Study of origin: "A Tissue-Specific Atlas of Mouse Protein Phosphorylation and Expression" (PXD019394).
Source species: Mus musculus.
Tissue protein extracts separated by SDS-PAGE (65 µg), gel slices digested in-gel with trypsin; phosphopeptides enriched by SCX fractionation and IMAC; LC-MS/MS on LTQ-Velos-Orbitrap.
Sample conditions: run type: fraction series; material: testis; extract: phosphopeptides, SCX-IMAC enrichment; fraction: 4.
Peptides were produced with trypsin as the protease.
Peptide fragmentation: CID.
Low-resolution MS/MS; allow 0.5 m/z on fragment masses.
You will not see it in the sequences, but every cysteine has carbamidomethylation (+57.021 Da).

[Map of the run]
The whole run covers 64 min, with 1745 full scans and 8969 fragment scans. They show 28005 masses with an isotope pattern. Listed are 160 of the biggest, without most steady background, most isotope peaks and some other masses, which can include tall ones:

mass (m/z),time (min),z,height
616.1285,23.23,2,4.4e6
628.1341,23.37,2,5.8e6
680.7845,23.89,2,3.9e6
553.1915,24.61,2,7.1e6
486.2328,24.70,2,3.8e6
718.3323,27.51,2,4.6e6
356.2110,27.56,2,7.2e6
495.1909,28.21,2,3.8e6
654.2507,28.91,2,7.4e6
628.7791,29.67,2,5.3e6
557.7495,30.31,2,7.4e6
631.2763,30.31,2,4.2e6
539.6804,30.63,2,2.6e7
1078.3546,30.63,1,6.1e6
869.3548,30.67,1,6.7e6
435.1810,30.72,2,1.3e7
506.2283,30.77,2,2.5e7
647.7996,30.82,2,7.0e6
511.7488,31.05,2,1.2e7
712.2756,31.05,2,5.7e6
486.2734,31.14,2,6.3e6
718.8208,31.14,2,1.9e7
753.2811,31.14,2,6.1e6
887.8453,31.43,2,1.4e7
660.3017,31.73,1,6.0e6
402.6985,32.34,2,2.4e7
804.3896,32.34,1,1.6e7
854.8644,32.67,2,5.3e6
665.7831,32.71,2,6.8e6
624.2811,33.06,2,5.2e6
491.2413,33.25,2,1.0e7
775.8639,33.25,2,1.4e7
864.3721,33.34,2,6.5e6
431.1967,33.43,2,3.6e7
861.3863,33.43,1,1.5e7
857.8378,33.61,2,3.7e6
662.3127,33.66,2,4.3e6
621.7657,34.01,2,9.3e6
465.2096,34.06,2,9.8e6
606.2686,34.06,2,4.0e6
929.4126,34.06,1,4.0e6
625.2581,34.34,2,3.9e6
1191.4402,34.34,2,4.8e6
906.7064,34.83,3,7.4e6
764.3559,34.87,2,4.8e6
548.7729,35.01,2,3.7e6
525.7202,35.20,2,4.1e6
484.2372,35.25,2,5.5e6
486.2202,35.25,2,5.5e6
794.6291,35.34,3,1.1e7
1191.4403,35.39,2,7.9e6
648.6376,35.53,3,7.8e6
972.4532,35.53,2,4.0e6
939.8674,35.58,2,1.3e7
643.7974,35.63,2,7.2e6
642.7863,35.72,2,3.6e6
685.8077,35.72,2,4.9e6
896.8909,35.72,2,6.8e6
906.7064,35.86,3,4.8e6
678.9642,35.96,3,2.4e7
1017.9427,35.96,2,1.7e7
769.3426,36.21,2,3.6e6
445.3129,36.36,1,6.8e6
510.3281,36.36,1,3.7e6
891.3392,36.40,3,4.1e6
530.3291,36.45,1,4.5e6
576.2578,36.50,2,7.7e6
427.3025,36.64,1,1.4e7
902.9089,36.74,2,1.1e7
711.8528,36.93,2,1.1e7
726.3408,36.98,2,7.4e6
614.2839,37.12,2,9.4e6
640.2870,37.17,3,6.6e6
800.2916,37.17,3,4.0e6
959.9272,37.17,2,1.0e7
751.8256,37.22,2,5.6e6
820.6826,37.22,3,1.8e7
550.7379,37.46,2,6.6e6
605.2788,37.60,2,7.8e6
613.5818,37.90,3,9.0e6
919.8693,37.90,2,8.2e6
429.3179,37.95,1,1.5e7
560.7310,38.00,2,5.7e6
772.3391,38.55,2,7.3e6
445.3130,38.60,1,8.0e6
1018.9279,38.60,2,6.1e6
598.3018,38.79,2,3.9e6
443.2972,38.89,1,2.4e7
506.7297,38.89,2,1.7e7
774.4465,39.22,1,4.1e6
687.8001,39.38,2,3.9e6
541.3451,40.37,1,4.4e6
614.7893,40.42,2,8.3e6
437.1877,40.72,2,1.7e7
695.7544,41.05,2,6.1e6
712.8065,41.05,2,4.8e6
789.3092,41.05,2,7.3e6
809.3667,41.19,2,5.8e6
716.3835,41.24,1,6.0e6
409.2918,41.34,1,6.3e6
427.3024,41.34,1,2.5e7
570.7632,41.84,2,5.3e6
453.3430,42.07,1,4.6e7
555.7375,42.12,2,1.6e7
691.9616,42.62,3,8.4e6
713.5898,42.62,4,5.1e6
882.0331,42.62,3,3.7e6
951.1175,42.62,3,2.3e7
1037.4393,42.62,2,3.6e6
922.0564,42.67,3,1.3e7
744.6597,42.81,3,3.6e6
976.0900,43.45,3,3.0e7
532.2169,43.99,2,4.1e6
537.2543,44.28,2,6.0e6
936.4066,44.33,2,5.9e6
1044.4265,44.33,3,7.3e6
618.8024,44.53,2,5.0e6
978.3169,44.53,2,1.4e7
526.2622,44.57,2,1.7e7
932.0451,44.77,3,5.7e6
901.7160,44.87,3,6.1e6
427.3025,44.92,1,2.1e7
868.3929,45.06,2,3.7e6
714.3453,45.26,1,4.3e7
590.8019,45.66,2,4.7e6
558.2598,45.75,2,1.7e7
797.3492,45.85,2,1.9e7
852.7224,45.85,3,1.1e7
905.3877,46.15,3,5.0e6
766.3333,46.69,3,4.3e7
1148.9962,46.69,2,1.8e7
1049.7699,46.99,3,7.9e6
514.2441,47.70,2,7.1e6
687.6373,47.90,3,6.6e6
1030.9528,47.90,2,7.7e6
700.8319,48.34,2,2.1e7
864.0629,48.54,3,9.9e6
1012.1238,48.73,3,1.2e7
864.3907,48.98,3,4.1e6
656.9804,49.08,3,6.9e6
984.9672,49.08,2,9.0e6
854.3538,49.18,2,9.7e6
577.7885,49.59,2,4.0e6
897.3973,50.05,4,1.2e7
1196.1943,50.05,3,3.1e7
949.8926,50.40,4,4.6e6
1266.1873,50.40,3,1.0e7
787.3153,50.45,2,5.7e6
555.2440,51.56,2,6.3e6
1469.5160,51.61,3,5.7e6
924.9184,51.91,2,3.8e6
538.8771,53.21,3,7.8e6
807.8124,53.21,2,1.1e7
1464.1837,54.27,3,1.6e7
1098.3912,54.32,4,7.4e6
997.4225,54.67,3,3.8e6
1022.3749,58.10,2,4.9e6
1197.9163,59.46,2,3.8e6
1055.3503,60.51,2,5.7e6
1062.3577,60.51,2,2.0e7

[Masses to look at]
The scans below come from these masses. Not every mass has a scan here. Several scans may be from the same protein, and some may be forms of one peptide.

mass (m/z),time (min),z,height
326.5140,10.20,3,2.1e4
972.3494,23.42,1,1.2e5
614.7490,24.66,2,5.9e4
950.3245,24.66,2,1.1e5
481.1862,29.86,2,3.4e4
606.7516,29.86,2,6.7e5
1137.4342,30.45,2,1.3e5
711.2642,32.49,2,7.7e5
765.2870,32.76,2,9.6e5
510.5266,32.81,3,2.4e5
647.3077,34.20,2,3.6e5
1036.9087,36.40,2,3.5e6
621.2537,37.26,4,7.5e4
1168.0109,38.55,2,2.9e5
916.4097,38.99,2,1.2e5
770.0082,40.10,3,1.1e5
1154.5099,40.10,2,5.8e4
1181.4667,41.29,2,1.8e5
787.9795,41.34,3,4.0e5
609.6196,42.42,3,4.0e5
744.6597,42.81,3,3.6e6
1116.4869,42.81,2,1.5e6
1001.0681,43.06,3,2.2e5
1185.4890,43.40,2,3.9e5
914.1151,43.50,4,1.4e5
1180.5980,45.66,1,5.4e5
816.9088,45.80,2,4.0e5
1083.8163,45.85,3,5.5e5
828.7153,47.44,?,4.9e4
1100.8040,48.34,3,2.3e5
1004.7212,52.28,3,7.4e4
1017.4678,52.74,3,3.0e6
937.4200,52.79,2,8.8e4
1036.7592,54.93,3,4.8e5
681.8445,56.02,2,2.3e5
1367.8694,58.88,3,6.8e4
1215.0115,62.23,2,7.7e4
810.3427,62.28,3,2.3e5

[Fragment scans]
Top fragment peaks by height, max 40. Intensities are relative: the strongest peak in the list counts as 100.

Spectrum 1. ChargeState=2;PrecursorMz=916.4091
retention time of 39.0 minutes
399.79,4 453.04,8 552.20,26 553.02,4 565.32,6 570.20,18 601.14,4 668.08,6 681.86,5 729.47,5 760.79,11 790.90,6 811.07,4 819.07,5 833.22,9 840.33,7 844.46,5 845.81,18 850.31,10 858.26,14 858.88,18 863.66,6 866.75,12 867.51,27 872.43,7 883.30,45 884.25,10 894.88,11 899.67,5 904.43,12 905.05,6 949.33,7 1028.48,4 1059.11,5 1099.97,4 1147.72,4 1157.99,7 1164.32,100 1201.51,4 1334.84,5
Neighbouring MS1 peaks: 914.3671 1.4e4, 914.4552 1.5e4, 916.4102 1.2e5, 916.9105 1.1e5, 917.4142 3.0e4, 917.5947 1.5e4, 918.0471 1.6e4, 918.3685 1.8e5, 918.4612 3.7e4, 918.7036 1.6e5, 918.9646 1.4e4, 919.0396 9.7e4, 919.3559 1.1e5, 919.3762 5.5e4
Ion assignments: y8 at 883.30, y11 +PAI at 1164.32, y16²⁺ at 833.22, b9 at 949.33, b4-H3PO4 at 399.79, b5-NH3 at 552.20, b6-H3PO4 at 570.20, b8-NH3 at 819.07, b10-H2O at 1028.48, precursor-H3PO4²⁺ at 867.51, b5-NH3 M+1 at 553.02, y8 M+1 at 884.25
Interpretation: S[Phospho]SDQAVPAIPTSNSYSK (medium, 65%); or SS[Phospho]DQAVPAIPTSNSYSK (very low, 20%)
Source protein: Serine/threonine-protein kinase MARK2 (Mark2, Q05512)

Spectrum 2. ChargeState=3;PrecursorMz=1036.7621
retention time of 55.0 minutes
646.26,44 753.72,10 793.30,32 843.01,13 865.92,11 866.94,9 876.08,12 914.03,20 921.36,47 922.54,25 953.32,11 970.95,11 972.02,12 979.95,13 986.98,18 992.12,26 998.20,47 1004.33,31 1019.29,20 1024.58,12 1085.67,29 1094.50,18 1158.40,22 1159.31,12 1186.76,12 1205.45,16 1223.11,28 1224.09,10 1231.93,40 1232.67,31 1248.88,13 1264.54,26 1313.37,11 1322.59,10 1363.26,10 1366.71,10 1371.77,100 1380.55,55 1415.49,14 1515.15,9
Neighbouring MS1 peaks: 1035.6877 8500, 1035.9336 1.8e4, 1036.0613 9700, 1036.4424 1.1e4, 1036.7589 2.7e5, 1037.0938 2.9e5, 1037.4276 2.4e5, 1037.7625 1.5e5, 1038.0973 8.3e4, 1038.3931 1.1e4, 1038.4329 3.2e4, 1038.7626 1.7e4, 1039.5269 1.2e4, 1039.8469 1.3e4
Ion assignments: y6 at 646.26, y7 +F at 793.30, y8 +K at 921.36, y11 +TEL at 1264.54, y13²⁺ +EI at 753.72, y17²⁺ at 986.98, b19²⁺ at 1094.50, b20²⁺ +K at 1158.40, b21²⁺ +F at 1231.93, b24²⁺ +PSI at 1380.55, b11-H3PO4 at 1205.45, b21-H2O²⁺ at 1223.11, b24-H2O²⁺ at 1371.77, precursor-H3PO4³⁺ at 1004.33, y8 M+1 at 922.54
Interpretation: DTYS[Phospho]DRSGSSS[Phospho]PDSEITELKFPSISQD (very low, 20%); or DT[Phospho]YSDRSGSSS[Phospho]PDSEITELKFPSISQD (very low, 15%); or DTY[Phospho]SDRSGSSS[Phospho]PDSEITELKFPSISQD (very low, 10%); or DTYSDRS[Phospho]GSSS[Phospho]PDSEITELKFPSISQD (very low, 5%)
Source protein: CTP synthase 1 (Ctps1, P70698), if the peptide is right

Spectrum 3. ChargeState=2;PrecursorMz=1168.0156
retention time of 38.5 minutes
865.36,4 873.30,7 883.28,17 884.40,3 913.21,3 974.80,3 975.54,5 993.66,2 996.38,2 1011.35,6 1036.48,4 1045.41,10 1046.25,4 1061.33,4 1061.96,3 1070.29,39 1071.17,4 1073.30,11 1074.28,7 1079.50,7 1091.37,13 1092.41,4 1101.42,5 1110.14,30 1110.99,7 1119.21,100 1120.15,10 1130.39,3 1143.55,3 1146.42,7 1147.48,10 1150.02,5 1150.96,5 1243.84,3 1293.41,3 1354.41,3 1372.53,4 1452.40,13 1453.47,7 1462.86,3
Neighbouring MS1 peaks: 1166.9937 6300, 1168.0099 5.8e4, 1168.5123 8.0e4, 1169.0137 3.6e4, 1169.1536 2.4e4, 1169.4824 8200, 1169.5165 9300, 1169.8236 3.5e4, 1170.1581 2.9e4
Ion assignments: y8 at 883.28, y9 +I at 996.38, b6 at 873.30, b12 at 1452.40, y8-H2O at 865.36, y11-H2O at 1146.42, y11-NH3 at 1147.48, b9-H3PO4 at 1073.30, b12-H3PO4 at 1354.41, precursor-H3PO4²⁺ at 1119.21, y8 M+1 at 884.40, b9-H3PO4 M+1 at 1074.28, b12 M+1 at 1453.47
Interpretation: [Gln->pyro-Glu]-QRRS[Phospho]S[Phospho]DQAVPAIPTSNSYSK (very low, 30%); or [Gln->pyro-Glu]-QRRSS[Phospho]DQAVPAIPTSNSYS[Phospho]K (very low, 15%); or [Gln->pyro-Glu]-QRRS[Phospho]SDQAVPAIPTSNSYS[Phospho]K (very low, 15%); or [Gln->pyro-Glu]-QRRSS[Phospho]DQAVPAIPTSNS[Phospho]YSK (very low, 5%)
Source protein: Serine/threonine-protein kinase MARK2 (Mark2, Q05512), if the peptide is right

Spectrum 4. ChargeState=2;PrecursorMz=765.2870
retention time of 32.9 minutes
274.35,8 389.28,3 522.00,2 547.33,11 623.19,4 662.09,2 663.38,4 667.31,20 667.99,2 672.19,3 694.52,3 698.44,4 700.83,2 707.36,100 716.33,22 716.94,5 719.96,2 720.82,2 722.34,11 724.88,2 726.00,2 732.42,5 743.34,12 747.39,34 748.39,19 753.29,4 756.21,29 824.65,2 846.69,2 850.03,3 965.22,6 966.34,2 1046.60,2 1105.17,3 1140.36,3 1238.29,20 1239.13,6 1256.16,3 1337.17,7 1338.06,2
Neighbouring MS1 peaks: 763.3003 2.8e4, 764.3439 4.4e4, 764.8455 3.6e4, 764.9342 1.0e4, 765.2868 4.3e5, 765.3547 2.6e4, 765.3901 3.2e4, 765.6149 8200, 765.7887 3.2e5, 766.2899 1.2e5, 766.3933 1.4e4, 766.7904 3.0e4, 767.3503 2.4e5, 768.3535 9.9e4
Ion assignments: y2 +VR at 274.35, y3 +D at 389.28, y5 +SA at 547.33, y11²⁺ at 672.19, y12²⁺ +G at 700.83, y11-H2O²⁺ at 663.38, b8-H2O at 965.22, b11-H2O at 1238.29, precursor-H3PO4²⁺ at 716.33, precursor-H2O²⁺ at 756.21, b8-H2O M+1 at 966.34, b11-H2O M+1 at 1239.13
Interpretation: EGS[Phospho]HS[Phospho]PLDSADVR (high, 99%)
Source protein: G-protein-signaling modulator 1 (Gpsm1, Q6IR34)

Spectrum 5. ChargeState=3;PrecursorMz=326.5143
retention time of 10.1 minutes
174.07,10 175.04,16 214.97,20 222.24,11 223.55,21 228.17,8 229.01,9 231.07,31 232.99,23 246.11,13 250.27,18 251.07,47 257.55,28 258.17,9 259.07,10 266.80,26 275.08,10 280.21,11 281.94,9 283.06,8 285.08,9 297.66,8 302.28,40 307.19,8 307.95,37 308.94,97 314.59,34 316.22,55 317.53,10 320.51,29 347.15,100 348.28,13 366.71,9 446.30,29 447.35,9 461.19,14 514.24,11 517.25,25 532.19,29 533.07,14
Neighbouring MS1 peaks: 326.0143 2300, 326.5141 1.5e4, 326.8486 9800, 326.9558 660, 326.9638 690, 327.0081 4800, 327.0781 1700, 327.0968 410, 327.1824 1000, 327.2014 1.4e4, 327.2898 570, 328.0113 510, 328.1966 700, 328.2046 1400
Ion assignments: y1 +R at 175.04, y2 +A at 246.11, y3 +T at 347.15, y4 +V at 446.30, y4²⁺ at 223.55, y5 +A at 517.25, y5²⁺ at 259.07, b2 +HH at 275.08, b4 +VS at 461.19, b4²⁺ at 231.07, b5 +A at 532.19, b5²⁺ at 266.80, b6²⁺ +V at 316.22, b7²⁺ +T at 366.71, y2-H2O at 228.17, b5-H2O at 514.24, y4 M+1 at 447.35, b5 M+1 at 533.07
Interpretation: HHVSAVTAR (high, 99%)
Source protein: Protein zwilch homolog (Zwilch, Q8R060)

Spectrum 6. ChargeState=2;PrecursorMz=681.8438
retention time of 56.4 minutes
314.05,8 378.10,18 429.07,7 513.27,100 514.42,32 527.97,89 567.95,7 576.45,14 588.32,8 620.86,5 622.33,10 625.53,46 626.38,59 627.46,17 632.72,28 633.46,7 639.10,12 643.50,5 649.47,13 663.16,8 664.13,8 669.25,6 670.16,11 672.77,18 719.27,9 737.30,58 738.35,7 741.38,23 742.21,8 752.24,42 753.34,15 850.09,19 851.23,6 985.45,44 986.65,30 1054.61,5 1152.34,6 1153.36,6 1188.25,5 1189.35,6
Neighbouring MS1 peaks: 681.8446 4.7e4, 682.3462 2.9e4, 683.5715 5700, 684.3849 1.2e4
Ion assignments: y4 at 513.27, y5 +I at 626.38, y6 +D at 741.38, y8 +PF at 985.45, y10²⁺ +PS[Phospho] at 625.53, b3 +LPS[Phospho] at 378.10, b5 +PF at 622.33, b6 +D at 737.30, y9-H3PO4 at 1054.61, y9-H3PO4²⁺ at 527.97, y10-H3PO4²⁺ at 576.45, b6-H2O at 719.27, b7-H3PO4 at 752.24, precursor-H3PO4²⁺ at 632.72, precursor-H2O²⁺ at 672.77, y4 M+1 at 514.42, y5 M+1 at 627.46, b6 M+1 at 738.35, y6 M+1 at 742.21, b7-H3PO4 M+1 at 753.34
Interpretation: LPS[Phospho]PFDIPQIR (high, 99%)
Source protein: Meiotic recombination protein REC8 homolog (Rec8, Q8C5S7)

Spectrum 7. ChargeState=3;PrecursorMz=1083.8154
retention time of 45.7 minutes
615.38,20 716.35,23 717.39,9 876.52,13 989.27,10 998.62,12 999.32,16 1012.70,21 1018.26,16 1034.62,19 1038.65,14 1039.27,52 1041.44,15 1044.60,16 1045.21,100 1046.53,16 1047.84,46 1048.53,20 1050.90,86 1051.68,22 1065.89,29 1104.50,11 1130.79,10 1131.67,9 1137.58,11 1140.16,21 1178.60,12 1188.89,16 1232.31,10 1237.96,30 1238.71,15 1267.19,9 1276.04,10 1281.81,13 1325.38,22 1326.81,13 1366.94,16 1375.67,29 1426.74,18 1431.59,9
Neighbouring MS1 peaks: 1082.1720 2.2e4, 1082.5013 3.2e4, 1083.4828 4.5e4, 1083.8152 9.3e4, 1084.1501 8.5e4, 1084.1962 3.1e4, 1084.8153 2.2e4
Ion assignments: y5 at 615.38, y6 +T at 716.35, y17²⁺ at 1047.84, y18²⁺ +I at 1104.50, y19²⁺ +A at 1140.16, y21²⁺ +PV at 1237.96, y22²⁺ +S at 1281.81, y23²⁺ +S at 1325.38, y24²⁺ +T at 1375.67, b11 at 1041.44, b21²⁺ at 1130.79, b23²⁺ +LC at 1267.19, y23-H3PO4²⁺ at 1276.04, y26-H3PO4²⁺ at 1426.74, b12-NH3 at 1137.58, y7 or b18-H3PO4²⁺ at 876.52, y8 or y27-H3PO4³⁺ at 989.27, y17-H2O²⁺ or y17-NH3²⁺ at 1039.27, precursor-H3PO4³⁺ at 1050.90, y6 M+1 at 717.39
Interpretation: QGLAETSSPVAISLRS[Phospho]DGS[Phospho]ENLCTPQQSR isolated at M+1 (very low, 30%); or QGLAETSSPVAIS[Phospho]LRSDGS[Phospho]ENLCTPQQSR isolated at M+1 (very low, 25%); or QGLAETSSPVAIS[Phospho]LRS[Phospho]DGSENLCTPQQSR isolated at M+1 (very low, 25%)
Source protein: Pericentriolar material 1 protein (Pcm1, Q9R0L6), if the peptide is right

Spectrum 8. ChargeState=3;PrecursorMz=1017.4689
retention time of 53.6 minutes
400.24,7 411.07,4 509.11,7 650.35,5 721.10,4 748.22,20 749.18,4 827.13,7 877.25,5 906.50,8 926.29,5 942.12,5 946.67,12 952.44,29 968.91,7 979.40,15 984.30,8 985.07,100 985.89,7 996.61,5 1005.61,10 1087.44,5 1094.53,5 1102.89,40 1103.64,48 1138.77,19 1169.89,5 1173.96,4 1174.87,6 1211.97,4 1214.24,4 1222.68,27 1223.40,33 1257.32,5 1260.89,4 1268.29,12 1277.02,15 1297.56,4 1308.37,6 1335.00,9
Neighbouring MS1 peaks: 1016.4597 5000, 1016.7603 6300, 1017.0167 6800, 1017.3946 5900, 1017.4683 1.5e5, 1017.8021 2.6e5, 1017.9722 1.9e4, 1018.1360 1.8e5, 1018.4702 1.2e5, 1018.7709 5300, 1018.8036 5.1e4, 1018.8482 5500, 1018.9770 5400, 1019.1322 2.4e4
Ion assignments: nothing assigned
Interpretation: unassigned

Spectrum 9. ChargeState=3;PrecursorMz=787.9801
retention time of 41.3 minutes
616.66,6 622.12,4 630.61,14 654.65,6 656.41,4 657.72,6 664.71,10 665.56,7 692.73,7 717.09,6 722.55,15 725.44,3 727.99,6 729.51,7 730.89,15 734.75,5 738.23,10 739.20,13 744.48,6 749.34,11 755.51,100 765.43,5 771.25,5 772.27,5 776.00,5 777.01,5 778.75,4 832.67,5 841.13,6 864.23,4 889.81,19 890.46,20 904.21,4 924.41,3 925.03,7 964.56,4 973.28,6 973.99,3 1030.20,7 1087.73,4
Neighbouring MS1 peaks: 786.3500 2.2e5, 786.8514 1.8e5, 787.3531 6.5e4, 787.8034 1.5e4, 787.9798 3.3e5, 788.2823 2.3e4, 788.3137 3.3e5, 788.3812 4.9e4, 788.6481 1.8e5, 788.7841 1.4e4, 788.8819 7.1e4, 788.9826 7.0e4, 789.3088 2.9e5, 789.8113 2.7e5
Ion assignments: y6 at 765.43, y11²⁺ at 664.71, y13²⁺ +GS[Phospho] at 777.01, y15²⁺ +PE at 889.81, y13-H3PO4²⁺ at 727.99, y16-H3PO4²⁺ at 924.41, precursor-H3PO4³⁺ at 755.51
Interpretation: TSDLS[Phospho]PEGS[Phospho]PMHVVCSQQSR (fairly high, 95%)
Source protein: Protein-associating with the carboxyl-terminal domain of ezrin (Scyl3, Q9DBQ7)

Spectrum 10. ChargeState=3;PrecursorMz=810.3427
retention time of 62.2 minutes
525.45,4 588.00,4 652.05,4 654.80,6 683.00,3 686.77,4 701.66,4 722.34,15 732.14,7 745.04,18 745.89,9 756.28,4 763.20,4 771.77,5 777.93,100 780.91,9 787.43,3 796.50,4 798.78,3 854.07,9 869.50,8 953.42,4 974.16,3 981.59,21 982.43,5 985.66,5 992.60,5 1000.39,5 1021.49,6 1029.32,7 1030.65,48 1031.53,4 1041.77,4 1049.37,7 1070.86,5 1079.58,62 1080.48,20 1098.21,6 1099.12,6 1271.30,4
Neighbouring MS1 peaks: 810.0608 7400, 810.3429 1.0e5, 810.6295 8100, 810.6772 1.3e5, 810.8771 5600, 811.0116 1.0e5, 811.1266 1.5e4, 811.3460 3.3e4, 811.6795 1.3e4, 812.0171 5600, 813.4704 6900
Ion assignments: y6 at 722.34, y7 +F at 869.50, y8 +C at 1029.32, y11²⁺ +DEE at 701.66, y17²⁺ at 1079.58, b5 at 525.45, b11 at 1271.30, b13²⁺ +EC at 780.91, b14²⁺ +F at 854.07, b17²⁺ +FDL at 1041.77, b12-H3PO4²⁺ at 652.05, b18-H3PO4²⁺ at 1049.37, y16²⁺ or y17-H3PO4²⁺ at 1030.65, precursor-H3PO4³⁺ at 777.93
Interpretation: TGIPRAPS[Phospho]S[Phospho]DEECFFDLLSK (fairly high, 90%)
Source protein: G-protein-signaling modulator 1 (Gpsm1, Q6IR34)

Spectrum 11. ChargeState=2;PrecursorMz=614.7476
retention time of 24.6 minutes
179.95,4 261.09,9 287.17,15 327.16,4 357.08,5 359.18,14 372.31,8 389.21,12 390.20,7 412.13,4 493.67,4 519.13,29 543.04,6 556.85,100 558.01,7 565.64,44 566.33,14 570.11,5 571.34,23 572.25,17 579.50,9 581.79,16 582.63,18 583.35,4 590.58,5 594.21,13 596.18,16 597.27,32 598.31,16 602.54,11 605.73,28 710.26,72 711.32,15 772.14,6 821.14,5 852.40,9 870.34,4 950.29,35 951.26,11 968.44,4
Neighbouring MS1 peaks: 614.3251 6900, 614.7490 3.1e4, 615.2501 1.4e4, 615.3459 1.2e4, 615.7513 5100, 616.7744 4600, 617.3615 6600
Ion assignments: y3 +PSR at 359.18, y6 +PSS[Phospho] at 710.26, y8 +EE at 968.44, b2 +LM[Oxidation] at 261.09, b4 +EE at 519.13, y5-NH3 at 596.18, b3-H2O at 372.31, b7-H3PO4 at 772.14, b7-H2O at 852.40, precursor-H3PO4²⁺ at 565.64, precursor-H2O²⁺ at 605.73, y6 M+1 at 711.32
Interpretation: LM[Oxidation]EEPSS[Phospho]PSR (medium, 75%); or LM[Oxidation]EEPS[Phospho]SPSR (very low, 20%)
Source protein: Membrane-anchored junction protein (Majin, Q9D992)

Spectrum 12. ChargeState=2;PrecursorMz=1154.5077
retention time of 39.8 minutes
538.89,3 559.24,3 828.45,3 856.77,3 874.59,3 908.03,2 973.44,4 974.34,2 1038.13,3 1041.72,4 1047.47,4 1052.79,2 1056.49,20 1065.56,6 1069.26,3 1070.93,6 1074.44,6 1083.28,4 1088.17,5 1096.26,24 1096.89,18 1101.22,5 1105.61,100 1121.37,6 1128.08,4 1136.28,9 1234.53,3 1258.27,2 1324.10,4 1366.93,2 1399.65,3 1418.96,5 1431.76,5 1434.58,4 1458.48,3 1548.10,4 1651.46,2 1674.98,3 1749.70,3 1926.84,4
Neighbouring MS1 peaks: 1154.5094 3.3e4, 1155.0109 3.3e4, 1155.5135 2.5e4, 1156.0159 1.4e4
Ion assignments: y5 at 559.24, y9 at 973.44, y10 +T at 1074.44, y19²⁺ at 1070.93, b9 at 1121.37, b10 +L at 1234.53, b12 +TV at 1434.58, b15 +NSN at 1749.70, y10-H2O at 1056.49, b10-H3PO4 at 1136.28, precursor-H3PO4²⁺ at 1105.61, y9 M+1 at 974.34
Interpretation: S[Phospho]KSNSLS[Phospho]EQLTVNSNPDTVK (very low, 25%); or S[Phospho]KSNS[Phospho]LSEQLTVNSNPDTVK (very low, 20%); or S[Phospho]KS[Phospho]NSLSEQLTVNSNPDTVK (very low, 15%); or SKS[Phospho]NSLS[Phospho]EQLTVNSNPDTVK (very low, 10%)
Source protein: FK506-binding protein 15 (Fkbp15, Q6P9Q6), if the peptide is right

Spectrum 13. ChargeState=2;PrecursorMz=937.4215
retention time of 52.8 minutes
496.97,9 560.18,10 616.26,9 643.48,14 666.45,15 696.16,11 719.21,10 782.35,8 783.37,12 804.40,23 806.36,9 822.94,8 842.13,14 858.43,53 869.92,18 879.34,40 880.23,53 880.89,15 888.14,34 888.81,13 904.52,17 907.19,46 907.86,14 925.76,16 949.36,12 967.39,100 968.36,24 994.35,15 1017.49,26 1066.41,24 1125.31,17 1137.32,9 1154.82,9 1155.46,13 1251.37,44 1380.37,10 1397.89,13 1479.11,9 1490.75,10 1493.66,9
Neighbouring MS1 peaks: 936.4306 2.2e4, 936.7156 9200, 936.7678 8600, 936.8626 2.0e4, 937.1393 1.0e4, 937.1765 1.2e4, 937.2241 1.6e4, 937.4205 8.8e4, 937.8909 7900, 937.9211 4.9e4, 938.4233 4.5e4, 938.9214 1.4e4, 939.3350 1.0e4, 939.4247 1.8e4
Ion assignments: y5 at 616.26, y6 +S[Phospho] at 783.37, y7 +P at 880.23, y8 +S at 967.39, y9 +V at 1066.41, y10 +A at 1137.32, y12 +GG at 1251.37, y16²⁺ at 858.43, b10 at 907.19, b11 +S at 994.35, y7-H3PO4 at 782.35, y8-H2O at 949.36, b8-H2O at 719.21, precursor-H3PO4²⁺ at 888.14
Interpretation: ASFFGIGGAVSPS[Phospho]PCSPR (low, 55%); or ASFFGIGGAVSPSPCS[Phospho]PR (very low, 35%)
Source protein: Serine/threonine-protein kinase Nek1 (Nek1, P51954)

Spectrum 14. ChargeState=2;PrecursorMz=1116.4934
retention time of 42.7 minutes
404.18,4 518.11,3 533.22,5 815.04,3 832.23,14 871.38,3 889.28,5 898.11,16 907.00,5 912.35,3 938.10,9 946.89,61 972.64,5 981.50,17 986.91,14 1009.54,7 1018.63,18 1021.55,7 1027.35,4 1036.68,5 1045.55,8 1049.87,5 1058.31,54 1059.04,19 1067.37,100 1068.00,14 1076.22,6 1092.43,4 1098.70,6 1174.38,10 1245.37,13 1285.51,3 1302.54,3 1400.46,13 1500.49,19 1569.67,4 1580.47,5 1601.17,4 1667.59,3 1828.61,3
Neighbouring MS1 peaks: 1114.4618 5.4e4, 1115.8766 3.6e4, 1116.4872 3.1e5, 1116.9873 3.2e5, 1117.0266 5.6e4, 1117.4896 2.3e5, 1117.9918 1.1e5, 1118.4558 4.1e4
Ion assignments: y3 +CPK at 404.18, y4 +E at 533.22, y7 +SLV at 832.23, y10 +LND at 1174.38, y11 +A at 1245.37, y14 +PSA at 1500.49, y15 +S[Phospho] at 1667.59, y17²⁺ +PK at 946.89, b9 at 986.91, b10 +A at 1058.31, b12 +LN at 1285.51, b13 +D at 1400.46, b17 at 1828.61, y15-H3PO4 at 1569.67, y17-H2O²⁺ at 938.10, y18-H3PO4²⁺ at 981.50, b8-H2O at 898.11, b9-H3PO4 at 889.28, b13-H3PO4 at 1302.54, precursor-H3PO4²⁺ at 1067.37
Interpretation: ATS[Phospho]PKS[Phospho]PSAALNDSLVECPK (medium, 75%); or ATS[Phospho]PKSPS[Phospho]AALNDSLVECPK (very low, 10%)
Source protein: Centrosomal protein of 55 kDa (Cep55, Q8BT07)

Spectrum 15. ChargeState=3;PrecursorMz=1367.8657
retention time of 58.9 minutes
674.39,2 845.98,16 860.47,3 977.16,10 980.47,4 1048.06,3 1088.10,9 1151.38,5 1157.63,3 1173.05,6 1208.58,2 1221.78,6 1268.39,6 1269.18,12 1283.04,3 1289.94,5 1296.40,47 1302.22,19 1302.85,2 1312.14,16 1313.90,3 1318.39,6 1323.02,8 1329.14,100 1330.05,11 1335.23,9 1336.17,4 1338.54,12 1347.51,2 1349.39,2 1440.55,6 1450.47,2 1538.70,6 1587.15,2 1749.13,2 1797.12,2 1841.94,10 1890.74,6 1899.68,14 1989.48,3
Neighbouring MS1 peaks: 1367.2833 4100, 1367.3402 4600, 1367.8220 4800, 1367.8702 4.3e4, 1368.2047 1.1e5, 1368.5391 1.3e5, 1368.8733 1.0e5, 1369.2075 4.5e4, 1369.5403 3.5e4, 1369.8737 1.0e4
Ion assignments: y16²⁺ at 977.16, y22²⁺ at 1312.14, y25²⁺ +GSL at 1440.55, y30²⁺ at 1749.13, b34²⁺ at 1899.68, y19-H2O²⁺ at 1151.38, b7-H3PO4 at 674.39, b24-H2O²⁺ at 1296.40, b34-H2O²⁺ at 1890.74, a13 at 1338.54, y14²⁺ or y21³⁺ at 845.98, b33²⁺ or y32-H2O²⁺ at 1841.94, precursor-H3PO4³⁺ at 1335.23
Interpretation: [Acetyl]-AEASFGS[Phospho]SS[Phospho]PVGSLSSEDHDFDPTAEMLVHDYDDER (very low, 35%); or [Acetyl]-AEASFGSS[Phospho]S[Phospho]PVGSLSSEDHDFDPTAEMLVHDYDDER (very low, 20%); or [Acetyl]-AEAS[Phospho]FGSSS[Phospho]PVGSLSSEDHDFDPTAEMLVHDYDDER (very low, 15%); or [Acetyl]-AEASFGS[Phospho]S[Phospho]SPVGSLSSEDHDFDPTAEMLVHDYDDER (very low, 10%)
Source protein: Mesoderm induction early response protein 3 (Mier3, Q3UHF3), if the peptide is right

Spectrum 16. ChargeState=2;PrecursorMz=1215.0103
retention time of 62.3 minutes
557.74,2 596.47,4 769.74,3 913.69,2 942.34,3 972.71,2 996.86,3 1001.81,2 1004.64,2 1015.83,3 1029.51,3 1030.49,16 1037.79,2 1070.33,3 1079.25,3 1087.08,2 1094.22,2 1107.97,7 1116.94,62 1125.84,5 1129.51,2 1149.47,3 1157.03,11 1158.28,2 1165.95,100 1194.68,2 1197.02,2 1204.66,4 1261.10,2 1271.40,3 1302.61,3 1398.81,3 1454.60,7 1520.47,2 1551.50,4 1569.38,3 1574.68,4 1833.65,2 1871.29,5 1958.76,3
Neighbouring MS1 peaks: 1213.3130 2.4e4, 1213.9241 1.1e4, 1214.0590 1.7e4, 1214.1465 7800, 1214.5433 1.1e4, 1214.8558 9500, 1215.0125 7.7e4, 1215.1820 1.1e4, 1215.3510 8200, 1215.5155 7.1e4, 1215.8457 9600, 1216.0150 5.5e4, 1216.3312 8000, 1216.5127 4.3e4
Ion assignments: y8 at 1029.51, y14 at 1833.65, b6 at 596.47, b11 at 1271.40, y12-H2O at 1551.50, y17-H3PO4²⁺ at 1030.49, y18-H3PO4²⁺ at 1087.08, b12-H3PO4 at 1302.61, precursor-H3PO4²⁺ at 1165.95
Interpretation: TGIPRAPS[Phospho]S[Phospho]DEECFFDLLSK (fairly high, 85%)
Source protein: G-protein-signaling modulator 1 (Gpsm1, Q6IR34)

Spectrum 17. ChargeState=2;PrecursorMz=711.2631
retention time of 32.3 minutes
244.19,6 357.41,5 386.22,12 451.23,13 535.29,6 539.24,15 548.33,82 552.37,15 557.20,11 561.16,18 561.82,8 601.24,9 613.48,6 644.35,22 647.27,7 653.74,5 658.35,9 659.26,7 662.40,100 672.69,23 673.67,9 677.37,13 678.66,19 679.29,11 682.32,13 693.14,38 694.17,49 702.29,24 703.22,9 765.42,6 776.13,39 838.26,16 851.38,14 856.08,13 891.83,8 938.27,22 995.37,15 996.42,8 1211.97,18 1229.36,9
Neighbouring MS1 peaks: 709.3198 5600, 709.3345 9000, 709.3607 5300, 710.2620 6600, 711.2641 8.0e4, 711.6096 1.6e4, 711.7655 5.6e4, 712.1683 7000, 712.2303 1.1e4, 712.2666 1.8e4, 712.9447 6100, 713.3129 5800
Ion assignments: y3 +FER at 451.23, y4 +P at 548.33, y5 +E at 677.37, y7 +SS at 851.38, y8 +S at 938.27, y9 +G at 995.37, b7 at 658.35, y11-H3PO4²⁺ at 561.16, y11-H2O²⁺ at 601.24, b5-H3PO4 at 386.22, b8-H3PO4 at 647.27, b9-H3PO4 at 776.13, b9-H2O at 856.08, b12-H2O at 1229.36, precursor-H3PO4²⁺ at 662.40, precursor-H2O²⁺ at 702.29, y9 M+1 at 996.42
Interpretation: SDS[Phospho]GGSSSEPFER (medium, 75%); or S[Phospho]DSGGSSSEPFER (very low, 20%)
Source protein: Protein PRRC2A (Prrc2a, Q7TSC1)

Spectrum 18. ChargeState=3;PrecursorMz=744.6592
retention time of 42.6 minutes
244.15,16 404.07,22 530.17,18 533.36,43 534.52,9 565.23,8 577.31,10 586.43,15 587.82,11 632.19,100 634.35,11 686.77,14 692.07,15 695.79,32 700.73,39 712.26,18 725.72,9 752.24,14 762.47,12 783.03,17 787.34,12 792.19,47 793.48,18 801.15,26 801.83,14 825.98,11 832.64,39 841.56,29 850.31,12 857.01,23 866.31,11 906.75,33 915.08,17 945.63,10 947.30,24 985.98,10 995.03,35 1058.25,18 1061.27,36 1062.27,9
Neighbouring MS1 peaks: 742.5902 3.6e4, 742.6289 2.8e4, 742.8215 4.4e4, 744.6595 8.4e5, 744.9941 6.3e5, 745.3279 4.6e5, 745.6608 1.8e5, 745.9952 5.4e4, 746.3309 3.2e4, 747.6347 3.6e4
Ion assignments: y2 +PK at 244.15, y3 +C at 404.07, y4 +E at 533.36, y5 +V at 632.19, y7 +SL at 832.64, y8 +D at 947.30, y9 +N at 1061.27, y10²⁺ +L at 587.82, b5 at 565.23, b10 at 1058.25, b10²⁺ at 530.17, b11²⁺ +L at 586.43, b13²⁺ +ND at 700.73, b16²⁺ +SLV at 850.31, b17²⁺ +E at 915.08, b18²⁺ +C at 995.03, b11-H2O²⁺ at 577.31, b14-H3PO4²⁺ at 695.79, b18-H2O²⁺ at 985.98, b12-H2O²⁺ or b6-H3PO4 at 634.35, precursor-H3PO4³⁺ at 712.26, y4 M+1 at 534.52, y9 M+1 at 1062.27
Interpretation: ATS[Phospho]PKS[Phospho]PSAALNDSLVECPK (medium, 70%); or ATS[Phospho]PKSPS[Phospho]AALNDSLVECPK (very low, 10%); or AT[Phospho]SPKS[Phospho]PSAALNDSLVECPK (very low, 10%); or AT[Phospho]S[Phospho]PKSPSAALNDSLVECPK (very low, 5%)
Source protein: Centrosomal protein of 55 kDa (Cep55, Q8BT07)

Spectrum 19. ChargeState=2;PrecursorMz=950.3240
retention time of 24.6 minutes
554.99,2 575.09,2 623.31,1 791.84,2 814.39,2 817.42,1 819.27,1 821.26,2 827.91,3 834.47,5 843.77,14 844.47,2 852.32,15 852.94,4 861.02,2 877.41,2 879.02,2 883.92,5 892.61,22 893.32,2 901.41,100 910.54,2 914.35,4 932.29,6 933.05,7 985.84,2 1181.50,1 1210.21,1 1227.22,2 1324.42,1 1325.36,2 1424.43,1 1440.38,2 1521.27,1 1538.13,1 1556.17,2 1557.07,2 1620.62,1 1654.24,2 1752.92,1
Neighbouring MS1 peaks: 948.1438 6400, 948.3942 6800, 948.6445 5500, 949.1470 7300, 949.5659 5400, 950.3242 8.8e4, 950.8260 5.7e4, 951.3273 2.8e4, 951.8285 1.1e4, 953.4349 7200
Ion assignments: nothing assigned
Interpretation: none found

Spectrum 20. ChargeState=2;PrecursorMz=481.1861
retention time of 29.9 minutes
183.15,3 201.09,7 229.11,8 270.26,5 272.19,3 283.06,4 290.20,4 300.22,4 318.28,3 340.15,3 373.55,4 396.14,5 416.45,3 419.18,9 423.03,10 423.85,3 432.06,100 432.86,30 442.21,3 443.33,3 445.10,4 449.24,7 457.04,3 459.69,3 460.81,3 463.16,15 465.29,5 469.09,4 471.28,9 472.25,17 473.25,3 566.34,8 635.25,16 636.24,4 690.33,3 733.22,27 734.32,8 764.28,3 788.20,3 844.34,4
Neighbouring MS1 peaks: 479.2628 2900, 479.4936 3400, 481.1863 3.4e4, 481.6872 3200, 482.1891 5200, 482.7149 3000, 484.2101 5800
Ion assignments: y2 +DR at 290.20, y3 +E at 419.18, y4 +F at 566.34, y5 +S[Phospho] at 733.22, b2 +VE at 229.11, b3 +S[Phospho] at 396.14, y2-H2O at 272.19, y5-H3PO4 at 635.25, y5-H3PO4²⁺ at 318.28, y6-H3PO4 at 764.28, y6-H2O at 844.34, b4-H3PO4 at 445.10, a2 at 201.09, precursor-H3PO4²⁺ at 432.06, precursor-H2O²⁺ at 472.25, y5-H3PO4 M+1 at 636.24, y5 M+1 at 734.32
Interpretation: VES[Phospho]FEDR (high, 99%)
Source protein: FYVE, RhoGEF and PH domain-containing protein 5 (Fgd5, Q80UZ0)

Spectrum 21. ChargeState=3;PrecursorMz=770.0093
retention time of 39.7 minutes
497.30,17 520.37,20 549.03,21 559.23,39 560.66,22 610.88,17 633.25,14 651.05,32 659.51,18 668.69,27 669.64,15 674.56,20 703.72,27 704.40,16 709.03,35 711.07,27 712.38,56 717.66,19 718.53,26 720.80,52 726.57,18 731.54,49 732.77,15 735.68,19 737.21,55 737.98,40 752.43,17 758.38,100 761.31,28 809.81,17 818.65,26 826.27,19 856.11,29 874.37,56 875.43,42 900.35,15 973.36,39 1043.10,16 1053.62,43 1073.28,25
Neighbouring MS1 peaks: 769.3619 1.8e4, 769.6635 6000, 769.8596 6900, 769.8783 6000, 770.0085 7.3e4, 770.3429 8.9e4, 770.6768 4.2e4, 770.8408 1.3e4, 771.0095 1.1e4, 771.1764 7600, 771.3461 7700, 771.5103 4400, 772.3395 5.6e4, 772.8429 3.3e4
Ion assignments: y5 at 559.23, y8 +NSN at 874.37, y9 +V at 973.36, b8²⁺ at 497.30, b12²⁺ at 717.66, b14²⁺ +NS at 818.65, b15-H3PO4²⁺ at 826.27, b12-H3PO4²⁺ or b11²⁺ at 668.69, precursor-H3PO4³⁺ at 737.21
Interpretation: SKSNS[Phospho]LS[Phospho]EQLTVNSNPDTVK (very low, 20%); or SKS[Phospho]NSLS[Phospho]EQLTVNSNPDTVK (very low, 10%); or S[Phospho]KS[Phospho]NSLSEQLTVNSNPDTVK (very low, 10%); or SKS[Phospho]NS[Phospho]LSEQLTVNSNPDTVK (very low, 10%)
Source protein: FK506-binding protein 15 (Fkbp15, Q6P9Q6), if the peptide is right

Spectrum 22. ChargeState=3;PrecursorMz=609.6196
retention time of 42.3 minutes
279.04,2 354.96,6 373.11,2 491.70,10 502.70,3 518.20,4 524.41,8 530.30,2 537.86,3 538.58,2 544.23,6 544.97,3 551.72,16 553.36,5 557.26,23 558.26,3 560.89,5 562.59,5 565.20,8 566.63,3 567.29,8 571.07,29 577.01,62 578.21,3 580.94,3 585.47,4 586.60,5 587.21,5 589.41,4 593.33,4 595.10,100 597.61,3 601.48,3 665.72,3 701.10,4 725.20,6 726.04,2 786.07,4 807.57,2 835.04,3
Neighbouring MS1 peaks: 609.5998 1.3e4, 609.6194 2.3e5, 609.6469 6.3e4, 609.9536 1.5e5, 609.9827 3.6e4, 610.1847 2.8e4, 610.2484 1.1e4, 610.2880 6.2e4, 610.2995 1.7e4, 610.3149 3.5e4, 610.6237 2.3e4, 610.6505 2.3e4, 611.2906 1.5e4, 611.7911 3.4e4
Ion assignments: y5 at 557.26, y10²⁺ at 551.72, y11²⁺ +V at 601.48, y13²⁺ +AK at 701.10, y15²⁺ +S[Phospho]T at 835.04, b7 at 725.20, y15-H3PO4²⁺ at 786.07, y15-H3PO4³⁺ at 524.41, b11-H3PO4²⁺ at 530.30, b11-NH3²⁺ at 571.07, precursor-H3PO4³⁺ at 577.01, y5 M+1 at 558.26, b7 M+1 at 726.04
Interpretation: ASS[Phospho]TAKVPAS[Phospho]PLPGLDR (low, 55%); or ASST[Phospho]AKVPAS[Phospho]PLPGLDR (very low, 20%); or AS[Phospho]STAKVPAS[Phospho]PLPGLDR (very low, 15%)
Source protein: Serine/threonine-protein kinase MARK2 (Mark2, Q05512)

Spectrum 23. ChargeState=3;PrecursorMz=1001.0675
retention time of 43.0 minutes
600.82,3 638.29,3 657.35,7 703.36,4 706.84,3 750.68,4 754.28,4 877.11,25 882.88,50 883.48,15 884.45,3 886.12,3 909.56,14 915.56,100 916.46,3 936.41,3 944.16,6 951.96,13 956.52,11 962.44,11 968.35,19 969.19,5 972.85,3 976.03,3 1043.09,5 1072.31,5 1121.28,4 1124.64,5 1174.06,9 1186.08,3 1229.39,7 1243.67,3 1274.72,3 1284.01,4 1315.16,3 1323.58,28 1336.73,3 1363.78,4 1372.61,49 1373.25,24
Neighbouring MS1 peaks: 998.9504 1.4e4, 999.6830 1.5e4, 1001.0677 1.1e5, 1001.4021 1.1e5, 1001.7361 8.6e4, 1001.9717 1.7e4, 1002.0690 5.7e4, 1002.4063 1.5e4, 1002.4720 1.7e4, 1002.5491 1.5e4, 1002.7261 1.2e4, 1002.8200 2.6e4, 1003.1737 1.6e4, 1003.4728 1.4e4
Ion assignments: y6 at 703.36, y9 +SS[Phospho]D at 1072.31, y10²⁺ +K at 600.82, y11²⁺ +L at 657.35, y12²⁺ +V at 706.84, y16²⁺ at 944.16, y23²⁺ at 1372.61, y23³⁺ at 915.56, b11 at 1373.25, y19-H3PO4²⁺ at 1124.64, y22-H2O³⁺ at 877.11, y23-H3PO4²⁺ at 1323.58, b16-H2O²⁺ at 956.52, y22³⁺ or y23-H3PO4³⁺ at 882.88
Interpretation: EQPGDEYS[Phospho]EEEESVLKSS[Phospho]DVEQTAR (very low, 25%); or EQPGDEYS[Phospho]EEEESVLKS[Phospho]SDVEQTAR (very low, 25%); or EQPGDEYSEEEES[Phospho]VLKSS[Phospho]DVEQTAR (very low, 10%); or EQPGDEYSEEEES[Phospho]VLKS[Phospho]SDVEQTAR (very low, 10%)
Source protein: Serine/threonine-protein kinase Nek1 (Nek1, P51954), if the peptide is right

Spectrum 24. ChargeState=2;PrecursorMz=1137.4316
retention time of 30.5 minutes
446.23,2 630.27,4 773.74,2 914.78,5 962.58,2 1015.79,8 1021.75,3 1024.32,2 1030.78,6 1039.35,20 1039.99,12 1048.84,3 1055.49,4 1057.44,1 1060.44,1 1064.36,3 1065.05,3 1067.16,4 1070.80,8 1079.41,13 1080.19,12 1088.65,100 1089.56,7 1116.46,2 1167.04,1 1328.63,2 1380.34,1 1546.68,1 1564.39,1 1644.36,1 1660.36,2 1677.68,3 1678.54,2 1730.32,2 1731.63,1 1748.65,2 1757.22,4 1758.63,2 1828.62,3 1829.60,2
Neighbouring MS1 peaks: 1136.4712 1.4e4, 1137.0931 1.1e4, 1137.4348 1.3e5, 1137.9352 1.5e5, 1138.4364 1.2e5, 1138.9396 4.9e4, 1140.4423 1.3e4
Ion assignments: y4 at 446.23, y6 +LA at 630.27, b16 at 1828.62, b19²⁺ +PSD at 1064.36, b14-H3PO4 at 1546.68, b19-H3PO4²⁺ at 1015.79, precursor-H3PO4²⁺ at 1088.65, b16 M+1 at 1829.60
Interpretation: [Gln->pyro-Glu]-QRGS[Phospho]ETGS[Phospho]ETHESDLAPSDK (very low, 25%); or [Gln->pyro-Glu]-QRGS[Phospho]ETGSETHES[Phospho]DLAPSDK (very low, 15%); or [Gln->pyro-Glu]-QRGS[Phospho]ET[Phospho]GSETHESDLAPSDK (very low, 10%); or [Gln->pyro-Glu]-QRGSET[Phospho]GS[Phospho]ETHESDLAPSDK (very low, 10%)
Source protein: Protein PRRC2A (Prrc2a, Q7TSC1), if the peptide is right

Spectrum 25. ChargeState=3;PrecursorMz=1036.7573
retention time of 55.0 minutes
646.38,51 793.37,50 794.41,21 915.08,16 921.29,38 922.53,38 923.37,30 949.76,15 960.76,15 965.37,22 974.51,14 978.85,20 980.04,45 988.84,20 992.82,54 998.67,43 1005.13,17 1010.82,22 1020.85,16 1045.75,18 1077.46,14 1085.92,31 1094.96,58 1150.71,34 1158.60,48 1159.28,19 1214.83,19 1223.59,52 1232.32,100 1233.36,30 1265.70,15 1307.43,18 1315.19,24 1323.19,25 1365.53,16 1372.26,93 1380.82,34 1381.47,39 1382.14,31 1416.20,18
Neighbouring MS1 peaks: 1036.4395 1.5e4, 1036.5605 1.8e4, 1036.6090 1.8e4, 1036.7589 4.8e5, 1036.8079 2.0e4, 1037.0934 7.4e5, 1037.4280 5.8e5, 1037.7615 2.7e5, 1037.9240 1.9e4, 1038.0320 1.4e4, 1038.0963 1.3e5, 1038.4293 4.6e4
Ion assignments: y6 at 646.38, y7 +F at 793.37, y8 +K at 921.29, y24²⁺ at 1365.53, y26³⁺ +TY at 998.67, b11 at 1223.59, b20²⁺ at 1158.60, b21²⁺ +F at 1232.32, b24²⁺ +PSI at 1380.82, b25³⁺ +S at 949.76, b18-H3PO4²⁺ at 988.84, b19-H3PO4²⁺ at 1045.75, b23-H2O²⁺ at 1315.19, y7 M+1 at 794.41
Interpretation: DTYSDRSGSSS[Phospho]PDS[Phospho]EITELKFPSISQD (very low, 10%); or DTYSDRSGSS[Phospho]S[Phospho]PDSEITELKFPSISQD (very low, 10%); or DTYSDRSGS[Phospho]SS[Phospho]PDSEITELKFPSISQD (very low, 10%); or DTYSDRS[Phospho]GSSS[Phospho]PDSEITELKFPSISQD (very low, 10%)
Source protein: CTP synthase 1 (Ctps1, P70698), if the peptide is right

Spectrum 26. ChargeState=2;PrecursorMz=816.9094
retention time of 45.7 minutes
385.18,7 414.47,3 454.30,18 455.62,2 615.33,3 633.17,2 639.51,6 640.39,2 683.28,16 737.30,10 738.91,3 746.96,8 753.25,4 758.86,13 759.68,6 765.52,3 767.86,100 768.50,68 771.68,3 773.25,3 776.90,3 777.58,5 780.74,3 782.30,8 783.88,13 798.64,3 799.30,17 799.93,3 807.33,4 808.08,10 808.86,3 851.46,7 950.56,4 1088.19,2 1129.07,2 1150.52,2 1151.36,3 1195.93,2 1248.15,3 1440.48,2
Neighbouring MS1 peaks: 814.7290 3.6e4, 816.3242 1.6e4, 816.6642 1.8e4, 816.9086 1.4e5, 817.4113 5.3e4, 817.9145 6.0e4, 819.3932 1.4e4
Ion assignments: y3 +PIR at 385.18, y6 +GKS[Phospho] at 737.30, y7 +N at 851.46, y8 +V at 950.56, b7 at 683.28, b8 +V at 782.30, y4-H3PO4 at 454.30, y6-H3PO4 at 639.51, y7-H3PO4 at 753.25, b12-H3PO4 at 1150.52, precursor-H3PO4²⁺ at 767.86, precursor-H2O²⁺ at 808.08
Interpretation: [Gln->pyro-Glu]-QSGLSNLVNGKS[Phospho]PIR (high, 99%)
Source protein: E3 ubiquitin-protein ligase TRIM33 (Trim33, Q99PP7)

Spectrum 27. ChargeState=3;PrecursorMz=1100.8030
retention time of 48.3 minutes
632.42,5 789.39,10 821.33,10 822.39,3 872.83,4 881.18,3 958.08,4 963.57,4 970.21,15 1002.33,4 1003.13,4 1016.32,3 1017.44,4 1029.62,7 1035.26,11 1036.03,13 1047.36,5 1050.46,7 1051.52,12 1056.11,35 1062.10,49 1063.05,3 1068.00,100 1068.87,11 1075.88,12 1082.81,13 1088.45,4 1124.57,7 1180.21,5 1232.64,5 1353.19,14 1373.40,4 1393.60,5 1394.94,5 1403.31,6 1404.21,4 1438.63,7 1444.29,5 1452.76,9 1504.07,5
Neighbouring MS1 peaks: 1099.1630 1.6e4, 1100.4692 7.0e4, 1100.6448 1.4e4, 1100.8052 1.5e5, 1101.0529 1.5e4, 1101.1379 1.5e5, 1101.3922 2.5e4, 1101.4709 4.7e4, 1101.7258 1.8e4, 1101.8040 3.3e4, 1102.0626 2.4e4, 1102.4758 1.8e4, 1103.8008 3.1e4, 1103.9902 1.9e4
Ion assignments: y8 at 821.33, y10 +TK at 1050.46, y15²⁺ at 789.39, y16²⁺ +S[Phospho] at 872.83, y21²⁺ at 1124.57, y23²⁺ +SE at 1232.64, y27²⁺ at 1452.76, y29³⁺ +FT at 1051.52, y22-H2O²⁺ at 1180.21, y26-H3PO4²⁺ at 1353.19, b18-H3PO4²⁺ or y28-H3PO4³⁺ at 970.21, b19²⁺ or y21-H3PO4²⁺ at 1075.88, precursor-H3PO4³⁺ at 1068.00, y8 M+1 at 822.39
Interpretation: FFTTGS[Phospho]DSESESSLS[Phospho]GEELVTKPVSGNYGK isolated at M+1 (very low, 30%); or FFTTGS[Phospho]DSESESS[Phospho]LSGEELVTKPVSGNYGK isolated at M+1 (very low, 10%); or FFTTGS[Phospho]DSESES[Phospho]SLSGEELVTKPVSGNYGK isolated at M+1 (very low, 10%); or FFTTGSDS[Phospho]ESESSLS[Phospho]GEELVTKPVSGNYGK isolated at M+1 (very low, 5%)
Source protein: Eukaryotic translation initiation factor 3 subunit C (Eif3c, Q8R1B4), if the peptide is right

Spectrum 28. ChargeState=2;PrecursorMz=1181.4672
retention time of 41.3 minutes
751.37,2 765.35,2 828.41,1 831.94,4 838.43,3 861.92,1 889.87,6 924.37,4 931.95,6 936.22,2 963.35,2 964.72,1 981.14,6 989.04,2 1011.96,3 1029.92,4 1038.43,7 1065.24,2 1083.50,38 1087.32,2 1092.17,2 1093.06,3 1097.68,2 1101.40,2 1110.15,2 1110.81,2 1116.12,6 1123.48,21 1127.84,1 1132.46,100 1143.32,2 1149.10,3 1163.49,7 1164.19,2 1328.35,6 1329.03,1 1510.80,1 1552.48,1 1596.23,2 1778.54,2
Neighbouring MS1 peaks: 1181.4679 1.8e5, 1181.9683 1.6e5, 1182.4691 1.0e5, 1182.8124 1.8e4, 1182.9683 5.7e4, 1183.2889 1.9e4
Ion assignments: y6 at 765.35, y15²⁺ at 889.87, y17²⁺ +LS[Phospho] at 1029.92, y9-NH3 at 1083.50, y16-H3PO4²⁺ at 924.37, y17-H3PO4²⁺ at 981.14, y18-H3PO4²⁺ at 1038.43, b9-H3PO4 at 936.22, precursor-H3PO4²⁺ at 1132.46
Interpretation: TSDLS[Phospho]PEGS[Phospho]PMHVVCSQQSR (fairly high, 90%)
Source protein: Protein-associating with the carboxyl-terminal domain of ezrin (Scyl3, Q9DBQ7)

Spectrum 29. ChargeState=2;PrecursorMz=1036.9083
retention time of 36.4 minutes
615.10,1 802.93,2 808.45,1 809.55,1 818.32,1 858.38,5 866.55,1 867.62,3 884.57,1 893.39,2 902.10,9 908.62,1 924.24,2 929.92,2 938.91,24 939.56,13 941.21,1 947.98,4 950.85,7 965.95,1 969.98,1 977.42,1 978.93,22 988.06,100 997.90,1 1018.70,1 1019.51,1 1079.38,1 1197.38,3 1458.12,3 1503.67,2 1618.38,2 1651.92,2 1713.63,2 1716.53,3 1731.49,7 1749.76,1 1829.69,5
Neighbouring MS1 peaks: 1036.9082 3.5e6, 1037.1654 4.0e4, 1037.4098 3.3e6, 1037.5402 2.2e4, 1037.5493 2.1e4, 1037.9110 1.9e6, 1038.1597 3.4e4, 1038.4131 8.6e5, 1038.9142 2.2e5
Ion assignments: y14²⁺ at 867.62, y15²⁺ +S[Phospho] at 950.85, b7 at 893.39, b9 +EG at 1079.38, b14 at 1716.53, b15 +I at 1829.69, y14-H2O²⁺ at 858.38, y15-H3PO4²⁺ at 902.10, b8-H3PO4 at 924.24, b11-H3PO4 at 1197.38, b15-H3PO4 at 1731.49, precursor-H3PO4²⁺ at 988.06
Interpretation: TAS[Phospho]ETRS[Phospho]EGSEYEEIPK (medium, 75%); or TAS[Phospho]ET[Phospho]RSEGSEYEEIPK (very low, 15%)
Source protein: Protein PRRC2A (Prrc2a, Q7TSC1)

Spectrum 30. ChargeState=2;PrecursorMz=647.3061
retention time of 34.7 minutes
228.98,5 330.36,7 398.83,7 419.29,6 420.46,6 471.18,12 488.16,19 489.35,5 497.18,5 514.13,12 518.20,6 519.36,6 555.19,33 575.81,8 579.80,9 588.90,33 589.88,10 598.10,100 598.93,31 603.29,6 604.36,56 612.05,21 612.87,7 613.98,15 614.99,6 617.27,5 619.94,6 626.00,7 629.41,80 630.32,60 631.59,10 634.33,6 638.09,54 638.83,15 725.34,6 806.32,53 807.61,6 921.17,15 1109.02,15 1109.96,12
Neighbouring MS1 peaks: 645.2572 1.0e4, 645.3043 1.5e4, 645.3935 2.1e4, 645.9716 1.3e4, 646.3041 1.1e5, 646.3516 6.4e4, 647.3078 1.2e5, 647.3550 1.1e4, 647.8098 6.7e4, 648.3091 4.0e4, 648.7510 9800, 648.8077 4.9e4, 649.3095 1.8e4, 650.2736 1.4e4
Ion assignments: y4 at 471.18, y7 +PAS[Phospho] at 806.32, y8 +D at 921.17, y10²⁺ +ST at 555.19, y11²⁺ +L at 612.05, b5 at 488.16, b8-H3PO4 at 725.34, precursor-H3PO4²⁺ at 598.10, b5 M+1 at 489.35
Interpretation: ALSTDPAS[Phospho]PNLK (high, 99%)
Source protein: Talin-1 (Tln1, P26039)

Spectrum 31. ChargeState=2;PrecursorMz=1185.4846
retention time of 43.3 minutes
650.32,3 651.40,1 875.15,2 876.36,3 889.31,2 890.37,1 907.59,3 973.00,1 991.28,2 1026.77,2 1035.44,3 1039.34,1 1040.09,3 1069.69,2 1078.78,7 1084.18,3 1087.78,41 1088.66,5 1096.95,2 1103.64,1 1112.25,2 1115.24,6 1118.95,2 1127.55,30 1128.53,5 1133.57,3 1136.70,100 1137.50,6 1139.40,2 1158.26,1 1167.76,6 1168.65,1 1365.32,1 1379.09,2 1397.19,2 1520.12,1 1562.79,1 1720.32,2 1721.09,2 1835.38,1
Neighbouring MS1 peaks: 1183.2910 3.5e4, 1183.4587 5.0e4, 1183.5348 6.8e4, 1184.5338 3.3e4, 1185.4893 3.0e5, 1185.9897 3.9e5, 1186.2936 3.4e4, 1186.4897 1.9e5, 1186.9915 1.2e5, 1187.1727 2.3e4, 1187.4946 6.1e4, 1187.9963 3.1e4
Ion assignments: nothing assigned
Interpretation: unidentified

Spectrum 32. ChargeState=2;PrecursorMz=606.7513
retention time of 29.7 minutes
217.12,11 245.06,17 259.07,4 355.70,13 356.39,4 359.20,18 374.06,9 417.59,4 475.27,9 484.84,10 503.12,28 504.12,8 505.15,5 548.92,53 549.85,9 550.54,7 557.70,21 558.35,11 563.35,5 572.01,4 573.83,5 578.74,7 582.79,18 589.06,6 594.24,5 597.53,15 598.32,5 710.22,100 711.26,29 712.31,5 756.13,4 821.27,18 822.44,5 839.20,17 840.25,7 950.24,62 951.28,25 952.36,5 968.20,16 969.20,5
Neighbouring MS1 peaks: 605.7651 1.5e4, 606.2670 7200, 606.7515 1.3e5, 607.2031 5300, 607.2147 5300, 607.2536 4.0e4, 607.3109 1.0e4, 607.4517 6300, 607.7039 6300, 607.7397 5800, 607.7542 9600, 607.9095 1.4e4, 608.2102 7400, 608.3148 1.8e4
Ion assignments: y3 +PSR at 359.20, y6 +PSS[Phospho] at 710.22, y6²⁺ at 355.70, y7 +E at 839.20, y8 +E at 968.20, y8²⁺ at 484.84, b2 +LM at 245.06, b3 +E at 374.06, b4 +E at 503.12, y7-H2O at 821.27, y8-H2O at 950.24, b7-H3PO4 at 756.13, a2 at 217.12, precursor-H3PO4²⁺ at 557.70, precursor-H2O²⁺ at 597.53, b4 M+1 at 504.12, y6 M+1 at 711.26, y7-H2O M+1 at 822.44, y7 M+1 at 840.25, y8 M+1 at 969.20
Interpretation: LMEEPSS[Phospho]PSR (medium, 75%); or LMEEPS[Phospho]SPSR (very low, 20%)
Source protein: Membrane-anchored junction protein (Majin, Q9D992)

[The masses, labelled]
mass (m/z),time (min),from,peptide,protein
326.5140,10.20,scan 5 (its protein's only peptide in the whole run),HHVSAVTAR,Zwilch (rests on one peptide)
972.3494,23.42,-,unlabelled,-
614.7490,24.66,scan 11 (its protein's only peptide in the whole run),LM[Oxidation]EEPSS[Phospho]PSR (site uncertain),Majin (rests on one peptide)
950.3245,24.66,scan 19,unlabelled,-
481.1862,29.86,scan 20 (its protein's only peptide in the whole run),VES[Phospho]FEDR,Fgd5 (rests on one peptide)
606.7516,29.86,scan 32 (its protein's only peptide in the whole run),LMEEPSS[Phospho]PSR (site uncertain),Majin (rests on one peptide)
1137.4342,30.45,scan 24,[Gln->pyro-Glu]-QRGS[Phospho]ETGS[Phospho]ETHESDLAPSDK (only a guess),"Prrc2a, if the peptide is right"
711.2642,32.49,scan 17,SDS[Phospho]GGSSSEPFER (site uncertain),Prrc2a
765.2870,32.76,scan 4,EGS[Phospho]HS[Phospho]PLDSADVR,Gpsm1
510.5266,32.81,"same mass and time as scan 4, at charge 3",EGS[Phospho]HS[Phospho]PLDSADVR,Gpsm1
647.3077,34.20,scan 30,ALSTDPAS[Phospho]PNLK,Tln1
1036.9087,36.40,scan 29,TAS[Phospho]ETRS[Phospho]EGSEYEEIPK (site uncertain),Prrc2a
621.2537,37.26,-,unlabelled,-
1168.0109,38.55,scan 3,[Gln->pyro-Glu]-QRRS[Phospho]S[Phospho]DQAVPAIPTSNSYSK (only a guess),"Mark2, if the peptide is right"
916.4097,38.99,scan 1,S[Phospho]SDQAVPAIPTSNSYSK (site uncertain),Mark2
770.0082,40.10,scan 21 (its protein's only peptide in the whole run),SKSNS[Phospho]LS[Phospho]EQLTVNSNPDTVK (only a guess),"Fkbp15, if the peptide is right (rests on one peptide)"
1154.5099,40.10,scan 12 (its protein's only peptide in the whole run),S[Phospho]KSNSLS[Phospho]EQLTVNSNPDTVK (only a guess),"Fkbp15, if the peptide is right (rests on one peptide)"
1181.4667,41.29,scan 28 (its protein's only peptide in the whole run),TSDLS[Phospho]PEGS[Phospho]PMHVVCSQQSR,Scyl3 (rests on one peptide)
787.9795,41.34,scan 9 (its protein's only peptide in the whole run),TSDLS[Phospho]PEGS[Phospho]PMHVVCSQQSR,Scyl3 (rests on one peptide)
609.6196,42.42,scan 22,ASS[Phospho]TAKVPAS[Phospho]PLPGLDR (site uncertain),Mark2
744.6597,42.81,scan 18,ATS[Phospho]PKS[Phospho]PSAALNDSLVECPK (site uncertain),Cep55
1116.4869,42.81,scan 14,ATS[Phospho]PKS[Phospho]PSAALNDSLVECPK (site uncertain),Cep55
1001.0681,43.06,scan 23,EQPGDEYS[Phospho]EEEESVLKSS[Phospho]DVEQTAR (only a guess),"Nek1, if the peptide is right"
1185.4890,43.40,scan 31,unlabelled,-
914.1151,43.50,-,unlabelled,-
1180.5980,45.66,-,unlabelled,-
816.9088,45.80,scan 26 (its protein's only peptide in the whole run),[Gln->pyro-Glu]-QSGLSNLVNGKS[Phospho]PIR,Trim33 (rests on one peptide)
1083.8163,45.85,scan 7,QGLAETSSPVAISLRS[Phospho]DGS[Phospho]ENLCTPQQSR isolated at M+1 (only a guess),"Pcm1, if the peptide is right"
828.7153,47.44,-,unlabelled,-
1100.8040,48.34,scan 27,FFTTGS[Phospho]DSESESSLS[Phospho]GEELVTKPVSGNYGK isolated at M+1 (only a guess),"Eif3c, if the peptide is right"
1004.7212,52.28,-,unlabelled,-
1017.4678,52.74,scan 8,unlabelled,-
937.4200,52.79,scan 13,ASFFGIGGAVSPS[Phospho]PCSPR (site uncertain),Nek1
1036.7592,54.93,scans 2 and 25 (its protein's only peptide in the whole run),DTYS[Phospho]DRSGSSS[Phospho]PDSEITELKFPSISQD (only a guess),"Ctps1, if the peptide is right (rests on one peptide)"
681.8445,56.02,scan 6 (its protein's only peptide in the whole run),LPS[Phospho]PFDIPQIR,Rec8 (rests on one peptide)
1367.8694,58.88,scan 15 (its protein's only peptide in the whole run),[Acetyl]-AEASFGS[Phospho]SS[Phospho]PVGSLSSEDHDFDPTAEMLVHDYDDER (only a guess),"Mier3, if the peptide is right (rests on one peptide)"
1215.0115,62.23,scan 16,TGIPRAPS[Phospho]S[Phospho]DEECFFDLLSK,Gpsm1
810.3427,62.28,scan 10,TGIPRAPS[Phospho]S[Phospho]DEECFFDLLSK,Gpsm1

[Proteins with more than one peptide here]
- Scans 1 and 22: 2 peptides of Serine/threonine-protein kinase MARK2 (Mark2, Q05512). These scans cover residues 408-424 and 444-460 of its 776 residues. Scan 3 may belong here too.
- Scans 4, 10 and 16: 2 peptides of G-protein-signaling modulator 1 (Gpsm1, Q6IR34). These scans cover residues 465-477 and 483-502 of its 673 residues.
- Scans 17 and 29: 2 peptides of Protein PRRC2A (Prrc2a, Q7TSC1). These scans cover residues 759-771 and 1081-1097 of its 2158 residues. Scan 24 may belong here too.